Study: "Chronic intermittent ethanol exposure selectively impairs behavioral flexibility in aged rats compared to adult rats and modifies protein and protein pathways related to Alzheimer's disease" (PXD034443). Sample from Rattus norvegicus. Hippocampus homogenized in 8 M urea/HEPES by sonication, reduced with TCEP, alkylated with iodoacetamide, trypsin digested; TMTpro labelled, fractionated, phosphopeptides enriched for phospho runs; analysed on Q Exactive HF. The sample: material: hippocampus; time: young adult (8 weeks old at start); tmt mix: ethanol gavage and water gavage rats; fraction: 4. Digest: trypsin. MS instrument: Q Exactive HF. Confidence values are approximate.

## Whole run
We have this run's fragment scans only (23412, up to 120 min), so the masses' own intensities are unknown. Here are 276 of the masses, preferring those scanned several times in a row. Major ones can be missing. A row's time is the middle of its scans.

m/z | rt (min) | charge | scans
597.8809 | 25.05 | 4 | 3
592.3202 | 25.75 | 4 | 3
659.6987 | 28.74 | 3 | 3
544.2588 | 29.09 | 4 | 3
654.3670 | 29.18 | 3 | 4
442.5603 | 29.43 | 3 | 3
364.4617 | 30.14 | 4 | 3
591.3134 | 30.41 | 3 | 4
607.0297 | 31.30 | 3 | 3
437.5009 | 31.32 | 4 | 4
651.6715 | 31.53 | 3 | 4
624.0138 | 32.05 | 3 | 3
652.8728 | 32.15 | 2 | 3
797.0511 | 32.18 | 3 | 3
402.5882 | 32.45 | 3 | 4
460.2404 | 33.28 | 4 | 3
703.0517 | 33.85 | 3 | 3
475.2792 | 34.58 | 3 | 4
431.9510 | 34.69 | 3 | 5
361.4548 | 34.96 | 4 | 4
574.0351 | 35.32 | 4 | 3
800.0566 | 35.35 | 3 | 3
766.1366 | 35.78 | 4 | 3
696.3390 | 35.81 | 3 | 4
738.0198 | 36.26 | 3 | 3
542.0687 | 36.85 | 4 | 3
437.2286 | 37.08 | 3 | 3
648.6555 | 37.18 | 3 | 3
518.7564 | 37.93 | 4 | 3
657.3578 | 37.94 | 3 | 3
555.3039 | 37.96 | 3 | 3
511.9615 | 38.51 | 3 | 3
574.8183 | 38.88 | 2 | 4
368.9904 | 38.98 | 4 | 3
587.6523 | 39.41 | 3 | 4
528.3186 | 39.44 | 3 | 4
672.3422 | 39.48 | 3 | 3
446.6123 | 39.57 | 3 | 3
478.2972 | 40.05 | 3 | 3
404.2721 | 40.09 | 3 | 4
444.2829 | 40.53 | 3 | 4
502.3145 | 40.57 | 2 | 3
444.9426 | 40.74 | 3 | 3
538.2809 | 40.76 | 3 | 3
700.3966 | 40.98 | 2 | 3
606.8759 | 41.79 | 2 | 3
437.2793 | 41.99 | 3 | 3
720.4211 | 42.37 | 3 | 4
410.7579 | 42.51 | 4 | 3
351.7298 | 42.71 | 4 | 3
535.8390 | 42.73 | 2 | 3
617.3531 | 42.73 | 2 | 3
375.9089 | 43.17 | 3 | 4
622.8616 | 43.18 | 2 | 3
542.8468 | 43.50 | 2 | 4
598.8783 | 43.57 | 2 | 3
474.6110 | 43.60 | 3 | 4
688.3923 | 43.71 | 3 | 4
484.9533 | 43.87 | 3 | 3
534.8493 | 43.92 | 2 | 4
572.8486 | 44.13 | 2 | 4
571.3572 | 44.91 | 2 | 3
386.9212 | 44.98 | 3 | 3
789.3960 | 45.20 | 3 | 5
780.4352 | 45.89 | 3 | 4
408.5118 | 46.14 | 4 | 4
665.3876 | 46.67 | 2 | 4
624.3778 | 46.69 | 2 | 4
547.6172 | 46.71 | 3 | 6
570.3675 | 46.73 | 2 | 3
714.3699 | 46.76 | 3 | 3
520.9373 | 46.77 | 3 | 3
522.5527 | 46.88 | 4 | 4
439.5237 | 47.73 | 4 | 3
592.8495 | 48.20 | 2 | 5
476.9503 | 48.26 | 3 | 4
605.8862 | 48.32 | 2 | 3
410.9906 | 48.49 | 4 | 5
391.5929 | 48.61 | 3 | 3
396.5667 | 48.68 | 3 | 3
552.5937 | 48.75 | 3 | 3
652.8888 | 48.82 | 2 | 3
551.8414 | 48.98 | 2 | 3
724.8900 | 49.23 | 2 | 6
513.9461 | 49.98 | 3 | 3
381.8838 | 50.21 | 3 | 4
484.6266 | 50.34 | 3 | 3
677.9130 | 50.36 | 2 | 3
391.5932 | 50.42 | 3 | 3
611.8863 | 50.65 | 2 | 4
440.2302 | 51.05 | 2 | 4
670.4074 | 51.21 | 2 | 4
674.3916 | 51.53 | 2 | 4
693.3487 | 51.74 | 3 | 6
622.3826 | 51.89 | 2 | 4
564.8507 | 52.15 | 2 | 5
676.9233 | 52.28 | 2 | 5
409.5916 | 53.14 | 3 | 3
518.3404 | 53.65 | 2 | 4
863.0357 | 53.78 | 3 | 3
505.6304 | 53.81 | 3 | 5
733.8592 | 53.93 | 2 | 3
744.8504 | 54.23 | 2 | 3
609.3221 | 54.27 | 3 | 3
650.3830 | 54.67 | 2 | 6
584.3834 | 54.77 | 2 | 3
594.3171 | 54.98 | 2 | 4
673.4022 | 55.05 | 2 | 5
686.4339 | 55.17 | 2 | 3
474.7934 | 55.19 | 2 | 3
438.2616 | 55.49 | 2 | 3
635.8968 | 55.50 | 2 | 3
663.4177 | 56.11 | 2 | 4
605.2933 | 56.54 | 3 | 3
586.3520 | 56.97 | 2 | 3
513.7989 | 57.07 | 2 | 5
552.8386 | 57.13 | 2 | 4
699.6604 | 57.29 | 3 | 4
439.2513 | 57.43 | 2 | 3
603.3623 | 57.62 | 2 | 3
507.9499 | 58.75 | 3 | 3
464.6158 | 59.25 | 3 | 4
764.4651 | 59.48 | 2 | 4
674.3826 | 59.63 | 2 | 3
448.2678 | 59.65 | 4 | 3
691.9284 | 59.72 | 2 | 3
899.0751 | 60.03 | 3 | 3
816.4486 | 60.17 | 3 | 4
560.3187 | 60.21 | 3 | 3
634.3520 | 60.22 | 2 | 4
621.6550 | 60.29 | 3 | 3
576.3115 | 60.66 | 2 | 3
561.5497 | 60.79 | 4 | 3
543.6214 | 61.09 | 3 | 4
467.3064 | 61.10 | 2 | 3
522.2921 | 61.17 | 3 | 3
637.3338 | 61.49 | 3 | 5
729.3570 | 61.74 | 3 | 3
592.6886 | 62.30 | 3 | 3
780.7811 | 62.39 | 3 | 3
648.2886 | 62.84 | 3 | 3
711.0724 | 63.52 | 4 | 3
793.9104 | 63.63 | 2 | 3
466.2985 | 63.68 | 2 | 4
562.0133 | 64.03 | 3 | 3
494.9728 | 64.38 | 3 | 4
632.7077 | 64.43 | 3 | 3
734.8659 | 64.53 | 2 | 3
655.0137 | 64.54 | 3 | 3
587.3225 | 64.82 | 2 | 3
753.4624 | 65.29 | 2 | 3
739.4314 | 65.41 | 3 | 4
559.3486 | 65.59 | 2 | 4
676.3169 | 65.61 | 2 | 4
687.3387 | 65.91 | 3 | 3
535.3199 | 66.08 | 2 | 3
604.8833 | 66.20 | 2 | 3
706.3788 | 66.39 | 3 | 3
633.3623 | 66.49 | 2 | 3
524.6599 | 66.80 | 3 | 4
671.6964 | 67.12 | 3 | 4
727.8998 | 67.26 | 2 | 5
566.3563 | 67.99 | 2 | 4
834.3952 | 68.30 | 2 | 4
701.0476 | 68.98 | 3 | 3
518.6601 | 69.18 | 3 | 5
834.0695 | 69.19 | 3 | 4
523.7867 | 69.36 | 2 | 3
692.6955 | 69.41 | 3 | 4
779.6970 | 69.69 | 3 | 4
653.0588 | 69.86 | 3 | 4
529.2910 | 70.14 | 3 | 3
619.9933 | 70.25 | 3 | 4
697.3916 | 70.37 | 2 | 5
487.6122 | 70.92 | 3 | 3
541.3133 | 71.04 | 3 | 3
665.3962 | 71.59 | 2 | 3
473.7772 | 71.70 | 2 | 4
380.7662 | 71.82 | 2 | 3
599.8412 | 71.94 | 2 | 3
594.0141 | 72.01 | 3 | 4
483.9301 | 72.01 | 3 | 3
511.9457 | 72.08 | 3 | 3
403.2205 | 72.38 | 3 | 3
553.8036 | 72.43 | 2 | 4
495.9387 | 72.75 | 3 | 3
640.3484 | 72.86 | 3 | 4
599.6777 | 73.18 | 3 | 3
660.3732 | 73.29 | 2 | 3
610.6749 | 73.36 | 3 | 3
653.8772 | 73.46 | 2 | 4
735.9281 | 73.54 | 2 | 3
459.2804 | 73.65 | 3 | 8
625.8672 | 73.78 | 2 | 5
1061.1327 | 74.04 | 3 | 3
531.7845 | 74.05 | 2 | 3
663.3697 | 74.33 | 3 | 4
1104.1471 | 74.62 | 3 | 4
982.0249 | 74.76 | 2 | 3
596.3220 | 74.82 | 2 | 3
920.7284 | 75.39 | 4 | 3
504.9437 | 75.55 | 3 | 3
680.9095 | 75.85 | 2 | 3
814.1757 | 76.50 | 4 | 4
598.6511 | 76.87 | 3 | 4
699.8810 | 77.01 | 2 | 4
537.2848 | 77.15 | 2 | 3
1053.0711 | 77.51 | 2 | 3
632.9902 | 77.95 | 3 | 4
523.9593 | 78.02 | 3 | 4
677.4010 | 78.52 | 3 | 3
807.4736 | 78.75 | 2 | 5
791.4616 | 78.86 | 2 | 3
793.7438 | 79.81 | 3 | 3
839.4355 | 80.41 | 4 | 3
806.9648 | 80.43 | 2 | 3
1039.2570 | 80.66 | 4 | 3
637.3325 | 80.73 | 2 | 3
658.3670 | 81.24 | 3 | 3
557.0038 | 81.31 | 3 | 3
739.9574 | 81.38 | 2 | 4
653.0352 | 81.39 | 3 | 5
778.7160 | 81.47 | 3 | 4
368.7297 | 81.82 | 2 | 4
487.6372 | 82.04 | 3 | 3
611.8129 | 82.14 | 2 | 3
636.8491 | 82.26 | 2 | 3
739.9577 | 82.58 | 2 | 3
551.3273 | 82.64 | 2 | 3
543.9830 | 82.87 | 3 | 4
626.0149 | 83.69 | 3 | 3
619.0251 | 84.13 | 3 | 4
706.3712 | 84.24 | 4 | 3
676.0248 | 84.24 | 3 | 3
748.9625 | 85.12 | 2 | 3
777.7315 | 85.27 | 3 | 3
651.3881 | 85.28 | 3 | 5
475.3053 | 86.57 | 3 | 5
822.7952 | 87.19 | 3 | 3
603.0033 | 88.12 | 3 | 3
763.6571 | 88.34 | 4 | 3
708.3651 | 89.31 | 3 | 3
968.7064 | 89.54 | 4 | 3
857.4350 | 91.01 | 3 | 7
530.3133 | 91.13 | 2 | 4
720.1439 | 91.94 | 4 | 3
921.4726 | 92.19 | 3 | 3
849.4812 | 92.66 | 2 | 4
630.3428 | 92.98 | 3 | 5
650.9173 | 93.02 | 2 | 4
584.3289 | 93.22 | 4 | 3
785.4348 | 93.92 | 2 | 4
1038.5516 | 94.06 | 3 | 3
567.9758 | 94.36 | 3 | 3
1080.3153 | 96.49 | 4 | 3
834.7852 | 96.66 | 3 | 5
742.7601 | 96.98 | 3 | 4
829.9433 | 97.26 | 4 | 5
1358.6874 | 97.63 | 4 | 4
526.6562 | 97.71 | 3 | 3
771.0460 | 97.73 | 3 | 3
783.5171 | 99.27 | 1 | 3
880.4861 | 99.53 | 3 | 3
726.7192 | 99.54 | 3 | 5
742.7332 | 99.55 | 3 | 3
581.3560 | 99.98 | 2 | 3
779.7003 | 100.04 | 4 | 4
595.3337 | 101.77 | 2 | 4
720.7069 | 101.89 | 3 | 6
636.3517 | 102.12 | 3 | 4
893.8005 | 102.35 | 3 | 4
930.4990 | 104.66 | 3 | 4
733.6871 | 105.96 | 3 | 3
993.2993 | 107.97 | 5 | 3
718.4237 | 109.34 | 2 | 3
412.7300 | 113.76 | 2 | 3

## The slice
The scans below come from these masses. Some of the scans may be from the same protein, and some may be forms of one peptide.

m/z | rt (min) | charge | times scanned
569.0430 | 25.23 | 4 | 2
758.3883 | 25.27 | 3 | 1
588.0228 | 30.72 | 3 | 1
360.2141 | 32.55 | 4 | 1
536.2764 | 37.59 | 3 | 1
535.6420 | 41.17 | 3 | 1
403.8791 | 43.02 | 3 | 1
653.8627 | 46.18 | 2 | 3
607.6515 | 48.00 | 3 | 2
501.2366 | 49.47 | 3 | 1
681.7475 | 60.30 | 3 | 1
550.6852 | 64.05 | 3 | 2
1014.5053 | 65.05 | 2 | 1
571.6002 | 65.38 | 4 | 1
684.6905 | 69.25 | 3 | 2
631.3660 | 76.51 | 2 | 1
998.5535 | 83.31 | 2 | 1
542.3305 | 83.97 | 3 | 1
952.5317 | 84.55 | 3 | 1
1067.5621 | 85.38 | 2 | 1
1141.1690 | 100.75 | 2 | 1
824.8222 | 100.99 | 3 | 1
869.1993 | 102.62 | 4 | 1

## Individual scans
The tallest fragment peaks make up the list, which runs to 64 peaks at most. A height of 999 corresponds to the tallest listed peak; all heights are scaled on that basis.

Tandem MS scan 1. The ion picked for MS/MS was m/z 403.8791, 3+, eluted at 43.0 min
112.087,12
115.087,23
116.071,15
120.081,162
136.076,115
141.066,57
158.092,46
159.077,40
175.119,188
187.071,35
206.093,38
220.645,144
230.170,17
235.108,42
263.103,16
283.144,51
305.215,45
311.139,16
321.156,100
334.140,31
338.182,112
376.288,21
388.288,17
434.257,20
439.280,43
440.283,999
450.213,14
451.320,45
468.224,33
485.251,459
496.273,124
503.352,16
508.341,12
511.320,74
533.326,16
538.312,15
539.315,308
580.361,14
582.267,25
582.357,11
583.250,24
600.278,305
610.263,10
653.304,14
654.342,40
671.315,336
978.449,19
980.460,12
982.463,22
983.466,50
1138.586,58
Ions assigned: y1 +R 175.12, y2 +Y 338.18, y3 +F 485.25, y4 +D 600.28, y5 +A 671.32, b2 +(tmtpro)-AY 539.32, y1-17 158.09, y2-17 321.16, y3-17 468.22, y4-18 582.27, y4-17 583.25, y5-18 653.30, a2 511.32, a3 582.36, int. AD-28 159.08, int. AD 187.07, int. YA 235.11, int. DF 263.10, int. FY-28 283.14, int. FY 311.14, int. ADF 334.14, immonium R-17 112.09, immonium F 120.08, immonium Y 136.08, cleaved tag 305.22
Match: (tmtpro)-AYADFYR (confident)
From: Cytochrome c oxidase subunit 6C-2 (Cox6c2, P11951) (or a close relative)

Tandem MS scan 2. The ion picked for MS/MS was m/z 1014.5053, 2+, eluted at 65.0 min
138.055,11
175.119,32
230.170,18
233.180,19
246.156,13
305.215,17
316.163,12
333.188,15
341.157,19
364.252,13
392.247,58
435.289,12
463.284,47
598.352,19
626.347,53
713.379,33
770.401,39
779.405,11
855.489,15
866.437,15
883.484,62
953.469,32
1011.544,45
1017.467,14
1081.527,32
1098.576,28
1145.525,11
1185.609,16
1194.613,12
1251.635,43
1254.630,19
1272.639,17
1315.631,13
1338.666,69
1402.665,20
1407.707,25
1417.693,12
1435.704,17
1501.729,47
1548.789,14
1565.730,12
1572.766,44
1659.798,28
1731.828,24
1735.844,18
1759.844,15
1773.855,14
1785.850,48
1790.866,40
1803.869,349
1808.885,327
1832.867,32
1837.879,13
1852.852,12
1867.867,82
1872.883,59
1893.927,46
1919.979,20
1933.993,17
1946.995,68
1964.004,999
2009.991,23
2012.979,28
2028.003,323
Ions assigned: y1 +R 175.12, y2 +A 246.16, y3 +S 333.19, y9 1017.47, y10 +Q 1145.53, y12 +GL 1315.63, y13 +S 1402.67, y14 +Y 1565.73, b1 +(tmtpro)-S 392.25, b2 +A 463.28, b3 +Y 626.35, b4 +S 713.38, b5 +G 770.40, b6 +L 883.48, b7 +Q 1011.54, b8 +S 1098.58, b9 +S 1185.61, b10 +S 1272.64, b11 +Y 1435.70, b12 +L 1548.79, y3-17 316.16, y7-64 779.41, y8-64 866.44, y9-64 953.47, y10-64 1081.53, y11-64 1194.61, y12-64 1251.64, y13-64 1338.67, y14-64 1501.73, y15-64 1572.77, b10-18 1254.63, b11-18 1417.69, a1 364.25, a2 435.29, a3 598.35, a6 855.49, a11 1407.71, precursor 2028.00, cleaved tag 305.22
Match: (tmtpro)-SAYSGLQSSSYLM(ox)SAR (confident)
From: Neurofilament light polypeptide (Nefl, P19527)

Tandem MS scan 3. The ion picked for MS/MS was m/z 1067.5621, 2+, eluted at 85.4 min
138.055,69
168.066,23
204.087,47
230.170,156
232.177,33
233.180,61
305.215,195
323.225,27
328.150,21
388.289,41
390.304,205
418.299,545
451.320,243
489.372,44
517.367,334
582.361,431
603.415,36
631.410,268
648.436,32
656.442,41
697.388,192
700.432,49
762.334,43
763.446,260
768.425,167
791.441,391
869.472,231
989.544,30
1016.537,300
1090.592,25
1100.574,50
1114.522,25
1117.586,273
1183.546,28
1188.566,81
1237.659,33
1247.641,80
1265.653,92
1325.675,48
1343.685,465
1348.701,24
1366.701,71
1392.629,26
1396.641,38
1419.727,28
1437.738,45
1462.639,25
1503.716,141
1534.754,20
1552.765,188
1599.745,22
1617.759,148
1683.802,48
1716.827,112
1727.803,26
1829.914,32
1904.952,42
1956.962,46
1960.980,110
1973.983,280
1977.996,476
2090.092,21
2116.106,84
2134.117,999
Ions assigned: y1 +K(tmtpro) 451.32, y2 +M 582.36, y3 +D 697.39, y4 +A 768.43, y5 +T 869.47, y6 +F 1016.54, y7 +T 1117.59, y9 +PE 1343.69, y10 +C(cam) 1503.72, y11 +N 1617.76, y12 +V 1716.83, b1 +(tmtpro)-L 418.30, b2 +V 517.37, b3 +N 631.41, b4 +C(cam) 791.44, b8 1265.65, b9 +T 1366.70, b10 +A 1437.74, b11 +D 1552.77, b12 +M 1683.80, y9-18 1325.68, y11-18 1599.75, b7-18 1100.57, b8-18 1247.64, b9-18 1348.70, b10-18 1419.73, b11-18 1534.75, a1 390.30, a2 489.37, a3 603.42, a4 763.45, a8 1237.66, precursor 2134.12, int. PET 328.15, cleaved tag 305.22
Match: (tmtpro)-LVNC(cam)PETFTADMK(tmtpro) (confident)
From: Pyruvate dehydrogenase phosphatase regulatory subunit, mitochondrial (Pdpr, A0A8I5ZQQ3)

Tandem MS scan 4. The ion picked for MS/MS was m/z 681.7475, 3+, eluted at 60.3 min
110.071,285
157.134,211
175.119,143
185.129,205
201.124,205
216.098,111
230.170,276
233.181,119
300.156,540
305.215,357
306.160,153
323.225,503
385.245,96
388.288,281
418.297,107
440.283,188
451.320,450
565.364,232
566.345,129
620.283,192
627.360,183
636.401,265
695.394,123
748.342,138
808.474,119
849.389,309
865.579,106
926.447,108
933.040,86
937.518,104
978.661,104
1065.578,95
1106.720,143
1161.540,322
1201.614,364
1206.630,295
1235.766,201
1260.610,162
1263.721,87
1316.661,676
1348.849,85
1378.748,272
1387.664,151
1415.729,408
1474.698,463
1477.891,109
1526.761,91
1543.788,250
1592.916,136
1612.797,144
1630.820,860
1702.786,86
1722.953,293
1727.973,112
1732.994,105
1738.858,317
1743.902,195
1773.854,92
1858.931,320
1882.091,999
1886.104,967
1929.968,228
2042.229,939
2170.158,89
Ions assigned: y1 +K(tmtpro) 451.32, y2 +D 566.35, y3 +E 695.39, y4 +L 808.47, y5 +E 937.52, y6 +Q 1065.58, b2 +(tmtpro)-K(tmtpro)Q 865.58, b3 +L 978.66, b4 +Q 1106.72, b5 +E 1235.77, b6 +L 1348.85, b7 +E 1477.89, b8 +D 1592.92, cleaved tag 305.22
Match: (tmtpro)-K(tmtpro)QLQELEDK(tmtpro) (probable)
From: Neurofilament light polypeptide (Nefl, P19527)

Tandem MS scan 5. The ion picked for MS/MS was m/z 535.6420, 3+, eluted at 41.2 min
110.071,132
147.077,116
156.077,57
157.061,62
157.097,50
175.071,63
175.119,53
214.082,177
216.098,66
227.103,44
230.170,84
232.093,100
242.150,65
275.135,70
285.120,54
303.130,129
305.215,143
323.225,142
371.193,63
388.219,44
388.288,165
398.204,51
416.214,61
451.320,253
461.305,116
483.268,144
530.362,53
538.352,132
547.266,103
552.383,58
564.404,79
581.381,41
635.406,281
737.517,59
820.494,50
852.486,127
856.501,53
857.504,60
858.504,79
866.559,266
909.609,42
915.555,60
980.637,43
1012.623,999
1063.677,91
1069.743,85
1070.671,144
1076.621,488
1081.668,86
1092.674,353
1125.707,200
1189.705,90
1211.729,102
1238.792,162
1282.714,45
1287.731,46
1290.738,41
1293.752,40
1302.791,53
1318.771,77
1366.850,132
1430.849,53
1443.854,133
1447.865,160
Ions assigned: y1 +R 175.12, y4 +PQM(ox) 547.27, y6 +PK(tmtpro) 1076.62, y7 +L 1189.71, y8 +L 1302.79, y10 +GA 1430.85, b2 +SS 175.07, b3 +G 232.09, b4 +A 303.13, b5 +L 416.21, y4-64 483.27, y6-64 1012.62, y7-64 1125.71, y8-64 1238.79, y10-64 1366.85, b2-18 157.06, b3-18 214.08, b4-18 285.12, b5-18 398.20, a2 147.08, a4 275.14, a5 388.22, int. SGA 216.10, int. GAL 242.15, cleaved tag 305.22
Match: SSGALLPK(tmtpro)PQM(ox)R (probable) or SSGALLPK(tmtpro)P(ox)QMR (unlikely)
The doubt is over which residue is modified.
From: Cytochrome c oxidase subunit 6C-2 (Cox6c2, P11951)

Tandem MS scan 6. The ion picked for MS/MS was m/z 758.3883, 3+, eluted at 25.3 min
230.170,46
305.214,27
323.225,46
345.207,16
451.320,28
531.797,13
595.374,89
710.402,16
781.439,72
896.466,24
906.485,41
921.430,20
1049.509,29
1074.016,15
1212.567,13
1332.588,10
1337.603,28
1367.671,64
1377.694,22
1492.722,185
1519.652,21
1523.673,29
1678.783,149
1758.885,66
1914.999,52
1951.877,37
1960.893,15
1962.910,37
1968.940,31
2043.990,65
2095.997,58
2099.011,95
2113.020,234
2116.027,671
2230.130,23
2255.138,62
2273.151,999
Ions assigned: y1 +K(tmtpro) 451.32, y3 +GS 595.37, y4 +D 710.40, y5 +A 781.44, y6 +D 896.47, y10 1367.67, y12 +K(tmtpro)D 1915.00, b6 906.49, b7^2 +R 531.80, b10 +GEE 1377.69, b11 +D 1492.72, b13 +AD 1678.78, precursor 2273.15, cleaved tag 305.21
Match: TAADK(tmtpro)DRGEEDADGSK(tmtpro) (confident)
From: Eukaryotic translation initiation factor 4 gamma 1 (Eif4g1, D3ZU13)

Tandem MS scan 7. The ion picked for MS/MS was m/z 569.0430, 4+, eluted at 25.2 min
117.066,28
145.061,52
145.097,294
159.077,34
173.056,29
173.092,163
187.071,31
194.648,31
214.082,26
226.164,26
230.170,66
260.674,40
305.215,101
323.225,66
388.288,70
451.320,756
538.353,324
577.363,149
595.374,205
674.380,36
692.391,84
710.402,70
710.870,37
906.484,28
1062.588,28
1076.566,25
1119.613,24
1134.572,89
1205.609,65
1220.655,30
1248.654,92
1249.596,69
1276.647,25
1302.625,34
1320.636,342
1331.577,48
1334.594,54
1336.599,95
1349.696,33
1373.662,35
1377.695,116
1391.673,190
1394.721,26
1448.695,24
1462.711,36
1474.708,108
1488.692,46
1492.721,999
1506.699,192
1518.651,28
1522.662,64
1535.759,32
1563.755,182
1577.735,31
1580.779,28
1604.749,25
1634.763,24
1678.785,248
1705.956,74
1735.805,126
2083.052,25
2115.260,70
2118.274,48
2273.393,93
The same neutral mass as scan 6, in a different charge state and at about the same time. Shared peaks include that scan's b6, b10, b11, b13, y1, y3 and y4.
Ions assigned: y1 +K(tmtpro) 451.32, y1^2 226.16, y2 +S 538.35, y3 +G 595.37, y4 +D 710.40, b2 +TA 173.09, b6 906.48, b7 +R 1062.59, b8 +G 1119.61, b9 +E 1248.65, b10 +E 1377.70, b11 +D 1492.72, b12 +A 1563.76, b13 +D 1678.79, b14 +G 1735.81, y2-18^2 260.67, y3-18 577.36, y4-18 692.39, y14-18 2083.05, b11-18 1474.71, a2 145.10, a9 1220.66, a10 1349.70, a12 1535.76, int. GS-28 117.07, int. GS 145.06, int. AD-28 159.08, int. DG 173.06, int. AD 187.07, cleaved tag 305.22
Match: TAADK(tmtpro)DRGEEDADGSK(tmtpro) (confident)
From: Eukaryotic translation initiation factor 4 gamma 1 (Eif4g1, D3ZU13)

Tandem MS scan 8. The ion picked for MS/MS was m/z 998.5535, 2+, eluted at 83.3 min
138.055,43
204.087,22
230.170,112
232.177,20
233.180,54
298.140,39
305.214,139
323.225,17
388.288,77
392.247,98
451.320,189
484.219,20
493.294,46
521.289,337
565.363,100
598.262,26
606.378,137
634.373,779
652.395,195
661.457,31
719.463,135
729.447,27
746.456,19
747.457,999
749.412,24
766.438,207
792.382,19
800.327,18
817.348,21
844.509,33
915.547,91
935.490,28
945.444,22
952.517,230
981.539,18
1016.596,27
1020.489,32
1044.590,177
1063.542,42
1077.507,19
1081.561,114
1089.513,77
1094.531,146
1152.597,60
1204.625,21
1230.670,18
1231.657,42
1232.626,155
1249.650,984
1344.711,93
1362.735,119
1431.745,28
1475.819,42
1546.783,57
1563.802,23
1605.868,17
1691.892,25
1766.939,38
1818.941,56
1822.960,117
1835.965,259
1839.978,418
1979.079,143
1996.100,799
Ions assigned: y1 +K(tmtpro) 451.32, y2 +N 565.36, y3 +S 652.40, y4 +N 766.44, y5 +W 952.52, y6 +E 1081.56, y7 +A 1152.60, y8 +P 1249.65, y9 +L 1362.74, y10 +L 1475.82, b1 +(tmtpro)-S 392.25, b2 +E 521.29, b3 +L 634.37, b4 +L 747.46, b5 +P 844.51, b6 +A 915.55, b7 +E 1044.59, b8 +W 1230.67, b9 +N 1344.71, b10 +S 1431.75, y4-17 749.41, y5-17 935.49, y6-18 1063.54, y8-17 1232.63, b4-18 729.45, a2 493.29, a3 606.38, a4 719.46, a7 1016.60, precursor 1996.10, int. PAE 298.14, int. PAEW 484.22, int. PAEWN 598.26, cleaved tag 305.21
Match: (tmtpro)-SELLPAEWNSNK(tmtpro) (confident)
From: Proteasome inhibitor PI31 subunit (Psmf1, Q5XIU5)

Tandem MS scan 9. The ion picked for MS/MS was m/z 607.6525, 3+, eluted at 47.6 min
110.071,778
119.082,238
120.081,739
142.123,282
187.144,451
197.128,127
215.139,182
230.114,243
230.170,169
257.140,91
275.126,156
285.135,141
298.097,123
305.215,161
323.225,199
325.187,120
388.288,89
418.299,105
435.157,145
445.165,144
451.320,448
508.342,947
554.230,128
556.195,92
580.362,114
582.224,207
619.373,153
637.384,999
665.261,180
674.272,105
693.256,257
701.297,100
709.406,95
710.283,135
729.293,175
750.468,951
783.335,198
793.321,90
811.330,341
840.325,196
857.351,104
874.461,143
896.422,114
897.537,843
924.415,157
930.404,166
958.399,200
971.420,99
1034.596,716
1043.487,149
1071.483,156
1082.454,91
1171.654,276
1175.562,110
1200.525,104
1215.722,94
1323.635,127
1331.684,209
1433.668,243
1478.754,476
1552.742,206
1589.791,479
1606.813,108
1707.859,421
Ions assigned: y1 +K(tmtpro) 451.32, y2 +G 508.34, y3 +E 637.38, y4 +L 750.47, y5 +F 897.54, y6 +H 1034.60, y7 +H 1171.65, y8 +C(cam) 1331.68, y9 +F 1478.75, y10 +Q 1606.81, y11 +T 1707.86, b2 +IT 215.14, b7 924.42, b8 +F 1071.48, y3-18 619.37, y10-17 1589.79, b2-18 197.13, b3-18 325.19, a2 187.14, a7 896.42, a8 1043.49, int. TQ 230.11, int. HF-28 257.14, int. HH 275.13, int. HF 285.14, int. C(cam)H 298.10, int. C(cam)HH 435.16, int. FC(cam)H 445.17, int. FC(cam)HH 582.22, immonium H 110.07, immonium F 120.08, cleaved tag 305.22
Match: ITQFC(cam)HHFLEGK(tmtpro) (confident)
From: Protein disulfide-isomerase (P4hb, P04785)

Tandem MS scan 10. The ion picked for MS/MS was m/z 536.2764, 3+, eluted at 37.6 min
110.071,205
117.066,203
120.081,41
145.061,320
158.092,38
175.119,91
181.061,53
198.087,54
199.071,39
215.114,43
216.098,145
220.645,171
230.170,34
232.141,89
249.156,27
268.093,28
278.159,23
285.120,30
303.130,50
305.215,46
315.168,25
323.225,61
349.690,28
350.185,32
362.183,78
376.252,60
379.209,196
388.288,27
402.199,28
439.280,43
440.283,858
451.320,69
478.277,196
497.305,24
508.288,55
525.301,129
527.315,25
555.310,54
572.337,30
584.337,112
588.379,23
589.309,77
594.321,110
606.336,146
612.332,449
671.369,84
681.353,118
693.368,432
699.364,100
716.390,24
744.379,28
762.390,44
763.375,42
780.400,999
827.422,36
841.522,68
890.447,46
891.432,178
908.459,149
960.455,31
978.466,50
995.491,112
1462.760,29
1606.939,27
Ions assigned: y1 +R 175.12, y2 +G 232.14, y3 +F 379.21, y4 +V 478.28, y5 +Q 606.34, y6 +S 693.37, y7 +S 780.40, y8 +Q 908.46, y9 +S 995.49, b3 +(tmtpro)-SGY 612.33, b4 +S 699.36, b5 +Q 827.42, y1-17 158.09, y2-17 215.11, y3-17 362.18, y5-17 589.31, y7-18 762.39, y7-17 763.38, y8-18 890.45, y8-17 891.43, y9-17 978.47, b3-18 594.32, b4-18 681.35, a3 584.34, a4 671.37, int. SQ-18 198.09, int. SQ 216.10, int. SQS-18 285.12, int. SQS 303.13, int. SQV 315.17, int. SSQV 402.20, immonium F 120.08, cleaved tag 305.22
Match: (tmtpro)-SGYSQSSQVFGR (confident)
From: Neurofilament light polypeptide (Nefl, P19527)

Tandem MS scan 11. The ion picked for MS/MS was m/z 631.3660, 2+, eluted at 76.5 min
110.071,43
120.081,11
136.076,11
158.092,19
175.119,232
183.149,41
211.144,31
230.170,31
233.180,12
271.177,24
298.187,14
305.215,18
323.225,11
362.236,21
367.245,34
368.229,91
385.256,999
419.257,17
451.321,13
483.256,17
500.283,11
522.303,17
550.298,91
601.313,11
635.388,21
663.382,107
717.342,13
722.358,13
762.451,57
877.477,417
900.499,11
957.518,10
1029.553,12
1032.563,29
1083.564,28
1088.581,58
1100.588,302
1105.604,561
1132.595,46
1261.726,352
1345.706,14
Ions assigned: y1 +R 175.12, y3 +PL 385.26, y4 +D 500.28, y8 900.50, b1 +(tmtpro)-G 362.24, b2 +G 419.26, b3 +M 550.30, b4 +I 663.38, b5 +V 762.45, b6 +D 877.48, y1-17 158.09, y2-17 271.18, y3-18 367.25, y3-17 368.23, y4-17 483.26, a3 522.30, a4 635.39, precursor 1261.73, int. PL-28 183.15, int. PL 211.14, cleaved tag 305.22
Match: (tmtpro)-GGMIVDPLR (confident)
From: Proteasome inhibitor PI31 subunit (Psmf1, Q5XIU5)

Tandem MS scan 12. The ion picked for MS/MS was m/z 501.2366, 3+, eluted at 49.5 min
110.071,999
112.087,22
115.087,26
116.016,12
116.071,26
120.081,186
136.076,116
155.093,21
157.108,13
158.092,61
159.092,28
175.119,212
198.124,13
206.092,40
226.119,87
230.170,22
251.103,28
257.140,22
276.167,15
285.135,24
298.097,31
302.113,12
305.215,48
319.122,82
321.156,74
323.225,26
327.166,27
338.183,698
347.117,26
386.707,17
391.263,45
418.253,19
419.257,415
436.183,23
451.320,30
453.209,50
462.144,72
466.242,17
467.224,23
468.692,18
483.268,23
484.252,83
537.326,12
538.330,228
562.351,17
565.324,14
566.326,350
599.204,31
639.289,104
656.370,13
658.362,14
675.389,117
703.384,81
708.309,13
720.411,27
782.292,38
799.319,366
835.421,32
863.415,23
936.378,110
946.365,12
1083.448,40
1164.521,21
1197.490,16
Ions assigned: y1 +R 175.12, y2 +Y 338.18, y3 +D 453.21, y4 +W 639.29, y5 +C(cam) 799.32, y6 +H 936.38, y6^2 468.69, y7 +F 1083.45, b1 +(tmtpro)-N 419.26, b2 +F 566.33, b3 +H 703.38, b4 +C(cam) 863.42, b6 +WD 1164.52, y1-18 157.11, y1-17 158.09, y2-17 321.16, y3-17 436.18, y5-17 782.29, a1 391.26, a2 538.33, a3 675.39, a4 835.42, int. FH-28 257.14, int. FH 285.14, int. HC(cam) 298.10, int. WD 302.11, int. C(cam)W-28 319.12, int. C(cam)W 347.12, int. C(cam)WD 462.14, int. HC(cam)WD 599.20, immonium H 110.07, immonium R-17 112.09, immonium F 120.08, immonium Y 136.08, immonium W 159.09, cleaved tag 305.22
Match: (tmtpro)-NFHC(cam)WDYR (confident)
From: Geranylgeranyl transferase type-2 subunit alpha (Rabggta, Q08602)

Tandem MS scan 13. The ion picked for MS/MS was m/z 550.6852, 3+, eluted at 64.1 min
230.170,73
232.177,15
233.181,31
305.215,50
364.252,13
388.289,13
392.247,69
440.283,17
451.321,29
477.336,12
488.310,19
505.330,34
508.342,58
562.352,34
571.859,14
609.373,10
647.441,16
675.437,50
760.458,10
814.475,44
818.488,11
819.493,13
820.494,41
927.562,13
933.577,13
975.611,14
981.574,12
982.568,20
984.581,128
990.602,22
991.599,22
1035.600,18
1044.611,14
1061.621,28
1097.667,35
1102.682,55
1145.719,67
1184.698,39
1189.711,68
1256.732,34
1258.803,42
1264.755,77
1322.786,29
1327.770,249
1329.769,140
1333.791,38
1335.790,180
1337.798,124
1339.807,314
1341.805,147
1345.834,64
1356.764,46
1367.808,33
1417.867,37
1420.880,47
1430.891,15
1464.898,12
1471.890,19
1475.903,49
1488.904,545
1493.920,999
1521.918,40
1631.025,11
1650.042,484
Ions assigned: none made
Match: unknown

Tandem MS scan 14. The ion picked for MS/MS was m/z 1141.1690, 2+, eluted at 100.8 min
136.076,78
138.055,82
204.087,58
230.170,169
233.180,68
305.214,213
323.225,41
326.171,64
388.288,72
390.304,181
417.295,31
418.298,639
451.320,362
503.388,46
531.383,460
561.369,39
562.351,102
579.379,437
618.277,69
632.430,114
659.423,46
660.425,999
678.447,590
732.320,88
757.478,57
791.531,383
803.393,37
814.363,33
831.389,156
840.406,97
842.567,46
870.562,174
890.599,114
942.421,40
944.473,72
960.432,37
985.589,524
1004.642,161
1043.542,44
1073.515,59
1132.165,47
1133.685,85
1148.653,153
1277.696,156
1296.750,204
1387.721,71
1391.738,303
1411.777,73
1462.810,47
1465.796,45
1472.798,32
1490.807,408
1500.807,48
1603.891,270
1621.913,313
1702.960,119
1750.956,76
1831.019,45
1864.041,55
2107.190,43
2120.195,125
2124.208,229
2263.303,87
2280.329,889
Ions assigned: y1 +K(tmtpro) 451.32, y2 +Q 579.38, y3 +V 678.45, y4 +I 791.53, y5 +V 890.60, y6 +N 1004.64, y7 +E 1133.69, y8 +Y 1296.75, y9 +D 1411.78, y11 +PL 1621.91, y12 +E 1750.96, y13 +I 1864.04, b1 +(tmtpro)-L 418.30, b2 +I 531.38, b3 +E 660.43, b4 +P 757.48, b5 +L 870.56, b6 +D 985.59, b7 +Y 1148.65, b8 +E 1277.70, b9 +N 1391.74, b10 +V 1490.81, b11 +I 1603.89, b12 +V 1702.96, b13 +Q 1831.02, y2-18 561.37, y2-17 562.35, b10-18 1472.80, a1 390.30, a2 503.39, a3 632.43, a5 842.57, a10 1462.81, precursor-18^2 1132.17, int. PLD 326.17, int. PLDYE 618.28, int. PLDYEN 732.32, immonium Y 136.08, cleaved tag 305.21
Match: (tmtpro)-LIEPLDYENVIVQK(tmtpro) (confident)
From: Dedicator of cytokinesis 9 (Dock9, F1LSM8)

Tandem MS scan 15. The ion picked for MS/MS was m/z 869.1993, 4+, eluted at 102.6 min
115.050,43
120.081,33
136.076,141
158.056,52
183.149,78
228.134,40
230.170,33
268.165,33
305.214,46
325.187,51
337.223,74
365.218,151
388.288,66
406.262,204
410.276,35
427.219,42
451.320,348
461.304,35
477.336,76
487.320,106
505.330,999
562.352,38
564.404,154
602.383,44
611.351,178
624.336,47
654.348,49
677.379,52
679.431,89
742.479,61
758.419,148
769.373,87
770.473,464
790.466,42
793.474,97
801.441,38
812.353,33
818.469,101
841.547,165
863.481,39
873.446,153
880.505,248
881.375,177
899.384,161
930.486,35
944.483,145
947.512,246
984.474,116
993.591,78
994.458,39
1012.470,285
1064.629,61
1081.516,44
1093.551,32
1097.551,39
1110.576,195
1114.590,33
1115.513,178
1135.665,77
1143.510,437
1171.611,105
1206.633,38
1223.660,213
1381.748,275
Ions assigned: y1 +K(tmtpro) 451.32, y2 +L 564.40, y3 +D 679.43, y4 +N 793.47, y5 +S 880.51, y6 +I 993.59, y7 +A 1064.63, y8 +A 1135.67, b8 812.35, b9 +S 899.38, b10 +L 1012.47, b11 +M 1143.51, y5-17 863.48, b9-18 881.38, b10-18 994.46, a10 984.47, a11 1115.51, int. PSLE 427.22, int. PSLENL 654.35, immonium Y 136.08, cleaved tag 305.21
Match: RSYSSSSGSLMPSLENLDLSQVAAISNDLK(tmtpro) (probable)
From: Neurofilament light polypeptide (Nefl, P19527)

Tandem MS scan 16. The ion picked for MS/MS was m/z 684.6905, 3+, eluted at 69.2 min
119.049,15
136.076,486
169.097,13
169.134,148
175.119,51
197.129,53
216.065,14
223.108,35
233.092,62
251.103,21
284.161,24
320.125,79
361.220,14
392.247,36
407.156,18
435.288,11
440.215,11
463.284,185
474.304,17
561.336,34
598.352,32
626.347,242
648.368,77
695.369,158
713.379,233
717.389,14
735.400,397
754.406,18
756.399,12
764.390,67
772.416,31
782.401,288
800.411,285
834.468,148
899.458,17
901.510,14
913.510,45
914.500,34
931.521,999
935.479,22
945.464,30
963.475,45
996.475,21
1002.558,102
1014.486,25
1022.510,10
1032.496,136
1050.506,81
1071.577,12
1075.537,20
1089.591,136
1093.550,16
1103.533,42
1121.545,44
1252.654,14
Ions assigned: y1 +R 175.12, y3 +SV 361.22, y4 +L 474.30, y5 +S 561.34, y6 +S 648.37, y7 +S 735.40, y8 +V 834.47, y9 +P 931.52, y10 +A 1002.56, y11 +S 1089.59, y12 +Y 1252.65, b1 +(tmtpro)-S 392.25, b2 +A 463.28, b3 +Y 626.35, b4 +S 713.38, b5 +S 800.41, b6 +Y 963.48, b7 +S 1050.51, b8 +A 1121.55, y7-18 717.39, y9-18 913.51, y9-17 914.50, y11-18 1071.58, b4-18 695.37, b5-18 782.40, b6-18 945.46, b7-18 1032.50, b8-18 1103.53, a2 435.29, a3 598.35, a5 772.42, a6 935.48, a7 1022.51, a8 1093.55, int. AP 169.10, int. PV-28 169.13, int. PV 197.13, int. YS-28 223.11, int. YS-18 233.09, int. YS 251.10, int. PVS 284.16, immonium Y 136.08
Match: (tmtpro)-SAYSSYSAPVSSSLSVR (confident)
From: Neurofilament light polypeptide (Nefl, P19527)

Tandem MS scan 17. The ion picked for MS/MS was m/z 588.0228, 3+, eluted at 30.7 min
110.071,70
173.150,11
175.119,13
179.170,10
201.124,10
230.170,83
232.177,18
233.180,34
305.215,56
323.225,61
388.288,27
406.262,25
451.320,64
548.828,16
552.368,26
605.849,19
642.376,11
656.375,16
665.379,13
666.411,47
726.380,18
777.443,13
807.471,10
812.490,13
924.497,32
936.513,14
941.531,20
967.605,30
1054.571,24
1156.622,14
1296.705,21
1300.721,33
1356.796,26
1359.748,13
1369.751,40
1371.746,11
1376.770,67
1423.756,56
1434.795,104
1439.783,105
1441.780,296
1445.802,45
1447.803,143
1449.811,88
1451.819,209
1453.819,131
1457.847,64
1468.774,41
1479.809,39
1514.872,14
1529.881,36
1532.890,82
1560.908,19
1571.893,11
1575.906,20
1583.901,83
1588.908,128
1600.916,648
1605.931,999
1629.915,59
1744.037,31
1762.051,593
Ions assigned: y1 +K(tmtpro) 451.32, y2 +T 552.37, y3 +N 666.41, y5 +EE 924.50, y6 +K(tmtpro) 1356.80, b1 +(tmtpro)-T 406.26, b3 +K(tmtpro)E 967.61, b4^2 +E 548.83, b5^2 +N 605.85, b6^2 +T 656.38, y4-18 777.44, precursor 1762.05, cleaved tag 305.22
Match: (tmtpro)-TK(tmtpro)EENTK(tmtpro) (probable)
From: RNA polymerase II-associated protein 3 (Rpap3, Q68FQ7)

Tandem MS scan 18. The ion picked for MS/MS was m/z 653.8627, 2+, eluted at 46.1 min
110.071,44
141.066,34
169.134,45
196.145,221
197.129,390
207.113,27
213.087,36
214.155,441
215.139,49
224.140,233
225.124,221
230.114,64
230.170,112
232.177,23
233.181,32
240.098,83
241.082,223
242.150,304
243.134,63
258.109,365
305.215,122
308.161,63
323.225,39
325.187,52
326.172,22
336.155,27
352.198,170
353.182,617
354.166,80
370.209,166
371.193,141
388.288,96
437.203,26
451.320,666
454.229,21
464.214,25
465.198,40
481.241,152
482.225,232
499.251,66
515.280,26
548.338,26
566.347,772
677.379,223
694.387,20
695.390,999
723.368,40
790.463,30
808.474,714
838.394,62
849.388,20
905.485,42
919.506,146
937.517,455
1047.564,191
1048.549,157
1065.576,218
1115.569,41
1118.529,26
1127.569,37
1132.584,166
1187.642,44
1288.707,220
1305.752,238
Against scan 4, the neutral mass is about 736.51 Da lighter. The peaks in common include that scan's y1, y2, y3, y4, y5 and y6. Moved by the same mass: scan 4's b3 to 242.15 (b2 here), b4 to 370.21 (b3 here), b5 to 499.25 (b4 here).
Ions assigned: y1 +K(tmtpro) 451.32, y2 +D 566.35, y3 +E 695.39, y4 +L 808.47, y5 +E 937.52, y6 +Q 1065.58, b2 +QL 242.15, b3 +Q 370.21, b4 +E 499.25, y2-18 548.34, y3-18 677.38, y4-18 790.46, y5-18 919.51, y6-18 1047.56, y6-17 1048.55, b2-18 224.14, b2-17 225.12, b3-18 352.20, b3-17 353.18, b4-18 481.24, b4-17 482.23, b6-18 723.37, b7-18 838.39, a2 214.16, int. EL-28 215.14, int. QE-28 230.11, int. QE-18 240.10, int. EL 243.13, int. QE 258.11, int. LQE 371.19, cleaved tag 305.22
Match: QLQELEDK(tmtpro) (confident)
From: Neurofilament light polypeptide (Nefl, P19527)

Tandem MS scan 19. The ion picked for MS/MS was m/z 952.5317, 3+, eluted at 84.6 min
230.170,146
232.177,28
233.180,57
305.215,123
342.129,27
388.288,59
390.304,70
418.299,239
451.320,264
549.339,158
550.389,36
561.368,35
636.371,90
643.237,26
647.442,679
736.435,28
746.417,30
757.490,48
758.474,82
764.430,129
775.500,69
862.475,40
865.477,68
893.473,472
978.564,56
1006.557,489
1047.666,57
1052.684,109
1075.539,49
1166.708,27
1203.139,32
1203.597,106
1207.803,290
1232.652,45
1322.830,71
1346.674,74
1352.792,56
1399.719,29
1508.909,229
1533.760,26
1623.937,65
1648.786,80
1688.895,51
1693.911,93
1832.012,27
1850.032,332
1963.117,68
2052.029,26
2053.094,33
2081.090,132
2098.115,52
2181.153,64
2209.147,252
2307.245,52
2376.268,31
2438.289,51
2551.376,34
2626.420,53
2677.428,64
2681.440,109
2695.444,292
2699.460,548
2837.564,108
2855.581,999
Ions assigned: y1 +K(tmtpro) 451.32, y2 +V 550.39, y3 +P 647.44, y4 +Q 775.50, y5 +K(tmtpro) 1207.80, y6 +D 1322.83, y7 +W 1508.91, y8 +D 1623.94, y10 +PE 1850.03, y11 +L 1963.12, y14 +SQE 2307.25, y15 +M 2438.29, b1 +(tmtpro)-L 418.30, b2 +M 549.34, b3 +S 636.37, b4 +Q 764.43, b5 +E 893.47, b6 +L 1006.56, b8 +PE 1232.65, b10 +DW 1533.76, b11 +D 1648.79, b12 +K(tmtpro) 2081.09, b13 +Q 2209.15, b15^2 +PV 1203.14, y4-18 757.49, y4-17 758.47, y10-18 1832.01, b4-18 746.42, a1 390.30, a4 736.44, a5 865.48, a6 978.56, a12 2053.09, a13 2181.15, precursor 2855.58, int. PED 342.13, int. K(tmtpro)Q 561.37, int. PEDWD 643.24, int. WDK(tmtpro)Q 862.48, int. PEDWDK(tmtpro) 1075.54, cleaved tag 305.22
Match: (tmtpro)-LMSQELPEDWDK(tmtpro)QPVK(tmtpro) (confident)
From: Protein disulfide-isomerase (P4hb, P04785)

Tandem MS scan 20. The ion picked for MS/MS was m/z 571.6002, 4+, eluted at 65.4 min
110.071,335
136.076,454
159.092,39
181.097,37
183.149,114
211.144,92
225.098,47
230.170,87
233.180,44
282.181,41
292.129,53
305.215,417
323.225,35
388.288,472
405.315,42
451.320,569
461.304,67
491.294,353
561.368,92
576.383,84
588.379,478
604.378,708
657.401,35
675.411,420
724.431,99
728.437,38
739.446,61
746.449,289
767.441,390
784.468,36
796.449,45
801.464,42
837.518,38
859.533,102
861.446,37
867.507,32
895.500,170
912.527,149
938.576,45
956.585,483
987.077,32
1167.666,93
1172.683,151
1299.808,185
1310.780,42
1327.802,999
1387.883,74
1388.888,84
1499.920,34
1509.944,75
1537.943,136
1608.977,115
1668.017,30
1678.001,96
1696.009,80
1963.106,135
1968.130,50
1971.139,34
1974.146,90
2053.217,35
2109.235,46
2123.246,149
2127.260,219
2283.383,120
Ions assigned: y1 +K(tmtpro) 451.32, y2 +H 588.38, y3 +S 675.41, y4 +A 746.45, y5 +L 859.53, y6 +P 956.59, y7 +K(tmtpro) 1388.89, b1 +(tmtpro)-W 491.29, b2 +L 604.38, b3 +Y 767.44, b4 +Q 895.50, b5 +K(tmtpro) 1327.80, b7 +PL 1537.94, b8 +A 1608.98, b9 +S 1696.01, y3-18 657.40, y4-18 728.44, y6-18 938.58, y8-17 1499.92, b5-17 1310.78, b9-18 1678.00, a2 576.38, a3 739.45, a4 867.51, a5 1299.81, a7 1509.94, a9 1668.02, precursor 2283.38, int. PL-28 183.15, int. PL 211.14, int. SH 225.10, int. PLA 282.18, int. YQ 292.13, int. QK(tmtpro) 561.37, int. YQK(tmtpro) 724.43, int. LYQK(tmtpro) 837.52, immonium H 110.07, immonium Y 136.08, immonium W 159.09, cleaved tag 305.22
Match: (tmtpro)-WLYQK(tmtpro)PLASHK(tmtpro) (confident)
From: Uroporphyrinogen decarboxylase (Urod, A0A9K3Y7K6)

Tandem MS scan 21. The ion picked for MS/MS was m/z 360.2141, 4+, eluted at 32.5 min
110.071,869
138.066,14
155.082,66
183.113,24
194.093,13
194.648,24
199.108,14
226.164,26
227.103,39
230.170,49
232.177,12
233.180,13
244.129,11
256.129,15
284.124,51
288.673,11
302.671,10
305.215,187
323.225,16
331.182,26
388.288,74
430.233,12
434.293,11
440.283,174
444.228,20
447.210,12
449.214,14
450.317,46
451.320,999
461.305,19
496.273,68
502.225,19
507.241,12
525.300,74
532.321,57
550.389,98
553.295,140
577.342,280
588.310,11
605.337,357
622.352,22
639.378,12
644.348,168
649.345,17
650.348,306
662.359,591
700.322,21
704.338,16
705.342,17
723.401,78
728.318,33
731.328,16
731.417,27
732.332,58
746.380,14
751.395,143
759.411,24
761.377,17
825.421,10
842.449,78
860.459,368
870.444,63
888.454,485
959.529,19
Ions assigned: y1 +K(tmtpro) 451.32, y1^2 226.16, y2 +V 550.39, b2 +(tmtpro)-HY 605.34, b3 +G 662.36, b4 +P 759.41, b5 +E 888.45, y1-17 434.29, b3-18 644.35, b5-18 870.44, a2 577.34, a4 731.42, a5 860.46, int. GP 155.08, int. PE-28 199.11, int. PE 227.10, int. GPE 284.12, immonium H 110.07, cleaved tag 305.22
Match: (tmtpro)-HYGPEVK(tmtpro) (confident)
From: Dedicator of cytokinesis 9 (Dock9, F1LSM8)

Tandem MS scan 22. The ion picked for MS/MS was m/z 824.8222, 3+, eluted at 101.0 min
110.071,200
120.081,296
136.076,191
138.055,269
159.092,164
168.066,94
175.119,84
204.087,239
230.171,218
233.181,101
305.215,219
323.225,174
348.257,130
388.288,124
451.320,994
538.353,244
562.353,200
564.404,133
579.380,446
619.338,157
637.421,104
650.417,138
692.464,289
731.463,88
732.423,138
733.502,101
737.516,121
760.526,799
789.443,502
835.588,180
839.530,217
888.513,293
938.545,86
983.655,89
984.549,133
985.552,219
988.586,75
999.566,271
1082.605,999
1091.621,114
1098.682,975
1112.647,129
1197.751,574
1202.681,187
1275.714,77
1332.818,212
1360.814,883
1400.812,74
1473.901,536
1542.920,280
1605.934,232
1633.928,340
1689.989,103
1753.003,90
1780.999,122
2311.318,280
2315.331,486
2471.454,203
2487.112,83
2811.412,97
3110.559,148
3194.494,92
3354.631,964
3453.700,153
Ions assigned: y1 +K(tmtpro) 451.32, y2 +Q 579.38, y3 +L 692.46, y4 +F 839.53, y5 +C(cam) 999.57, y6 +L 1112.65, y7 +Y 1275.71, b1 +(tmtpro)-K(tmtpro) 737.52, b3 +VF 983.66, b4 +D 1098.68, b5 +V 1197.75, b6 +Y 1360.81, b7 +L 1473.90, b8 +C(cam) 1633.93, b9 +F 1781.00, y2-17 562.35, b10-18^2 938.55, a6 1332.82, a8 1605.93, a9 1753.00, immonium F 120.08, immonium Y 136.08, cleaved tag 305.22
Match: (tmtpro)-K(tmtpro)VFDVYLC(cam)FLQK(tmtpro) (confident)
From: Dedicator of cytokinesis 9 (Dock9, F1LSM8)

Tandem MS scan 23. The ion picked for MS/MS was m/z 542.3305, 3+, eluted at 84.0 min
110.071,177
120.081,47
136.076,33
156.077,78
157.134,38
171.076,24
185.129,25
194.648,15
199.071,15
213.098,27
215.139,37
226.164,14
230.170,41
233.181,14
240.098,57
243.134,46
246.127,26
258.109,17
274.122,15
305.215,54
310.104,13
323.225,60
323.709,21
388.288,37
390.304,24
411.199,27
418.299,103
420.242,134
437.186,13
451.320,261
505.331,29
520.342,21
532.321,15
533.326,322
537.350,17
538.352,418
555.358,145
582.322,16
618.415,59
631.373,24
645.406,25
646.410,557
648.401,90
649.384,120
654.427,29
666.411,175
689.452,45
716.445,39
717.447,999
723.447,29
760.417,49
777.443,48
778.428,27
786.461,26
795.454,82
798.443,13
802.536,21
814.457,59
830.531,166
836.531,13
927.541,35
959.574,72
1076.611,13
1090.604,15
Ions assigned: y1 +K(tmtpro) 451.32, y1^2 226.16, y2 +S 538.35, y3 +Q 666.41, y4 +E 795.45, b1 +(tmtpro)-D 420.24, b2 +L 533.33, b3 +L 646.41, b4 +A 717.45, b5 +L 830.53, b6 +E 959.57, y2-18 520.34, y3-18 648.40, y3-17 649.38, y4-18 777.44, y4-17 778.43, a2 505.33, a3 618.42, a4 689.45, a5 802.54, int. LA-28 157.13, int. LA 185.13, int. LE-28 215.14, int. EQ-18 240.10, int. LE 243.13, int. EQ 258.11, cleaved tag 305.22
Match: (tmtpro)-DLLALEQSK(tmtpro) (confident)
From: Pyruvate dehydrogenase phosphatase regulatory subunit, mitochondrial (Pdpr, A0A8I5ZQQ3)

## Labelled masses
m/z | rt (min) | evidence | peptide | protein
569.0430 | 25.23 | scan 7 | TAADK(tmtpro)DRGEEDADGSK(tmtpro) | Eif4g1
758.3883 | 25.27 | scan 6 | TAADK(tmtpro)DRGEEDADGSK(tmtpro) | Eif4g1
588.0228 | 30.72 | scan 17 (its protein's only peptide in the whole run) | (tmtpro)-TK(tmtpro)EENTK(tmtpro) | Rpap3 (rests on one peptide)
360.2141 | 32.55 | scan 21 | (tmtpro)-HYGPEVK(tmtpro) | Dock9
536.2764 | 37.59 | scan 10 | (tmtpro)-SGYSQSSQVFGR | Nefl
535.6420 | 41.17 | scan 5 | SSGALLPK(tmtpro)PQM(ox)R (site uncertain) | Cox6c2
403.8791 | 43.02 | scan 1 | (tmtpro)-AYADFYR | Cox6c2 (or a close relative)
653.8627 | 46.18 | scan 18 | QLQELEDK(tmtpro) | Nefl
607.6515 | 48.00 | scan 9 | ITQFC(cam)HHFLEGK(tmtpro) | P4hb
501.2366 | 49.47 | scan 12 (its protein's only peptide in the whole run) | (tmtpro)-NFHC(cam)WDYR | Rabggta (rests on one peptide)
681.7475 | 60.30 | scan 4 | (tmtpro)-K(tmtpro)QLQELEDK(tmtpro) | Nefl
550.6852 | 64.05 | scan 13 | not assigned | -
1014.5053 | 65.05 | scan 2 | (tmtpro)-SAYSGLQSSSYLM(ox)SAR | Nefl
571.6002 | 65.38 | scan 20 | (tmtpro)-WLYQK(tmtpro)PLASHK(tmtpro) | Urod
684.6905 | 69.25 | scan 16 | (tmtpro)-SAYSSYSAPVSSSLSVR | Nefl
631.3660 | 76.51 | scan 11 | (tmtpro)-GGMIVDPLR | Psmf1
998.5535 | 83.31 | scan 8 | (tmtpro)-SELLPAEWNSNK(tmtpro) | Psmf1
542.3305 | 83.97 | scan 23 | (tmtpro)-DLLALEQSK(tmtpro) | Pdpr
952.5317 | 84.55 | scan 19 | (tmtpro)-LMSQELPEDWDK(tmtpro)QPVK(tmtpro) | P4hb
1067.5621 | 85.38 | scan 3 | (tmtpro)-LVNC(cam)PETFTADMK(tmtpro) | Pdpr
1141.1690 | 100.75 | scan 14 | (tmtpro)-LIEPLDYENVIVQK(tmtpro) | Dock9
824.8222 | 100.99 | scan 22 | (tmtpro)-K(tmtpro)VFDVYLC(cam)FLQK(tmtpro) | Dock9
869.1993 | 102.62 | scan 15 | RSYSSSSGSLMPSLENLDLSQVAAISNDLK(tmtpro) | Nefl

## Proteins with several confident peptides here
- Scans 1 and 5: 2 peptides of Cytochrome c oxidase subunit 6C-2 (Cox6c2, P11951). These scans cover residues 2-13 and 49-55 of its 76 residues. 1 of the peptides could also come from a close relative.
- Scans 2, 4, 10, 15, 16 and 18: 6 peptides of Neurofilament light polypeptide (Nefl, P19527). These scans cover residues 38-84, 332-340 and 411-438 of its 542 residues.
- Scans 3 and 23: 2 peptides of Pyruvate dehydrogenase phosphatase regulatory subunit, mitochondrial (Pdpr, A0A8I5ZQQ3). These scans cover residues 403-415 and 540-548 of its 928 residues.
- Scans 8 and 11: 2 peptides of Proteasome inhibitor PI31 subunit (Psmf1, Q5XIU5). These scans cover residues 51-62 and 206-214 of its 271 residues.
- Scans 9 and 19: 2 peptides of Protein disulfide-isomerase (P4hb, P04785). These scans cover residues 341-352 and 357-372 of its 509 residues.
- Scans 14, 21 and 22: 3 peptides of Dedicator of cytokinesis 9 (Dock9, F1LSM8). These scans cover residues 47-60, 793-799 and 1451-1462 of its 2116 residues.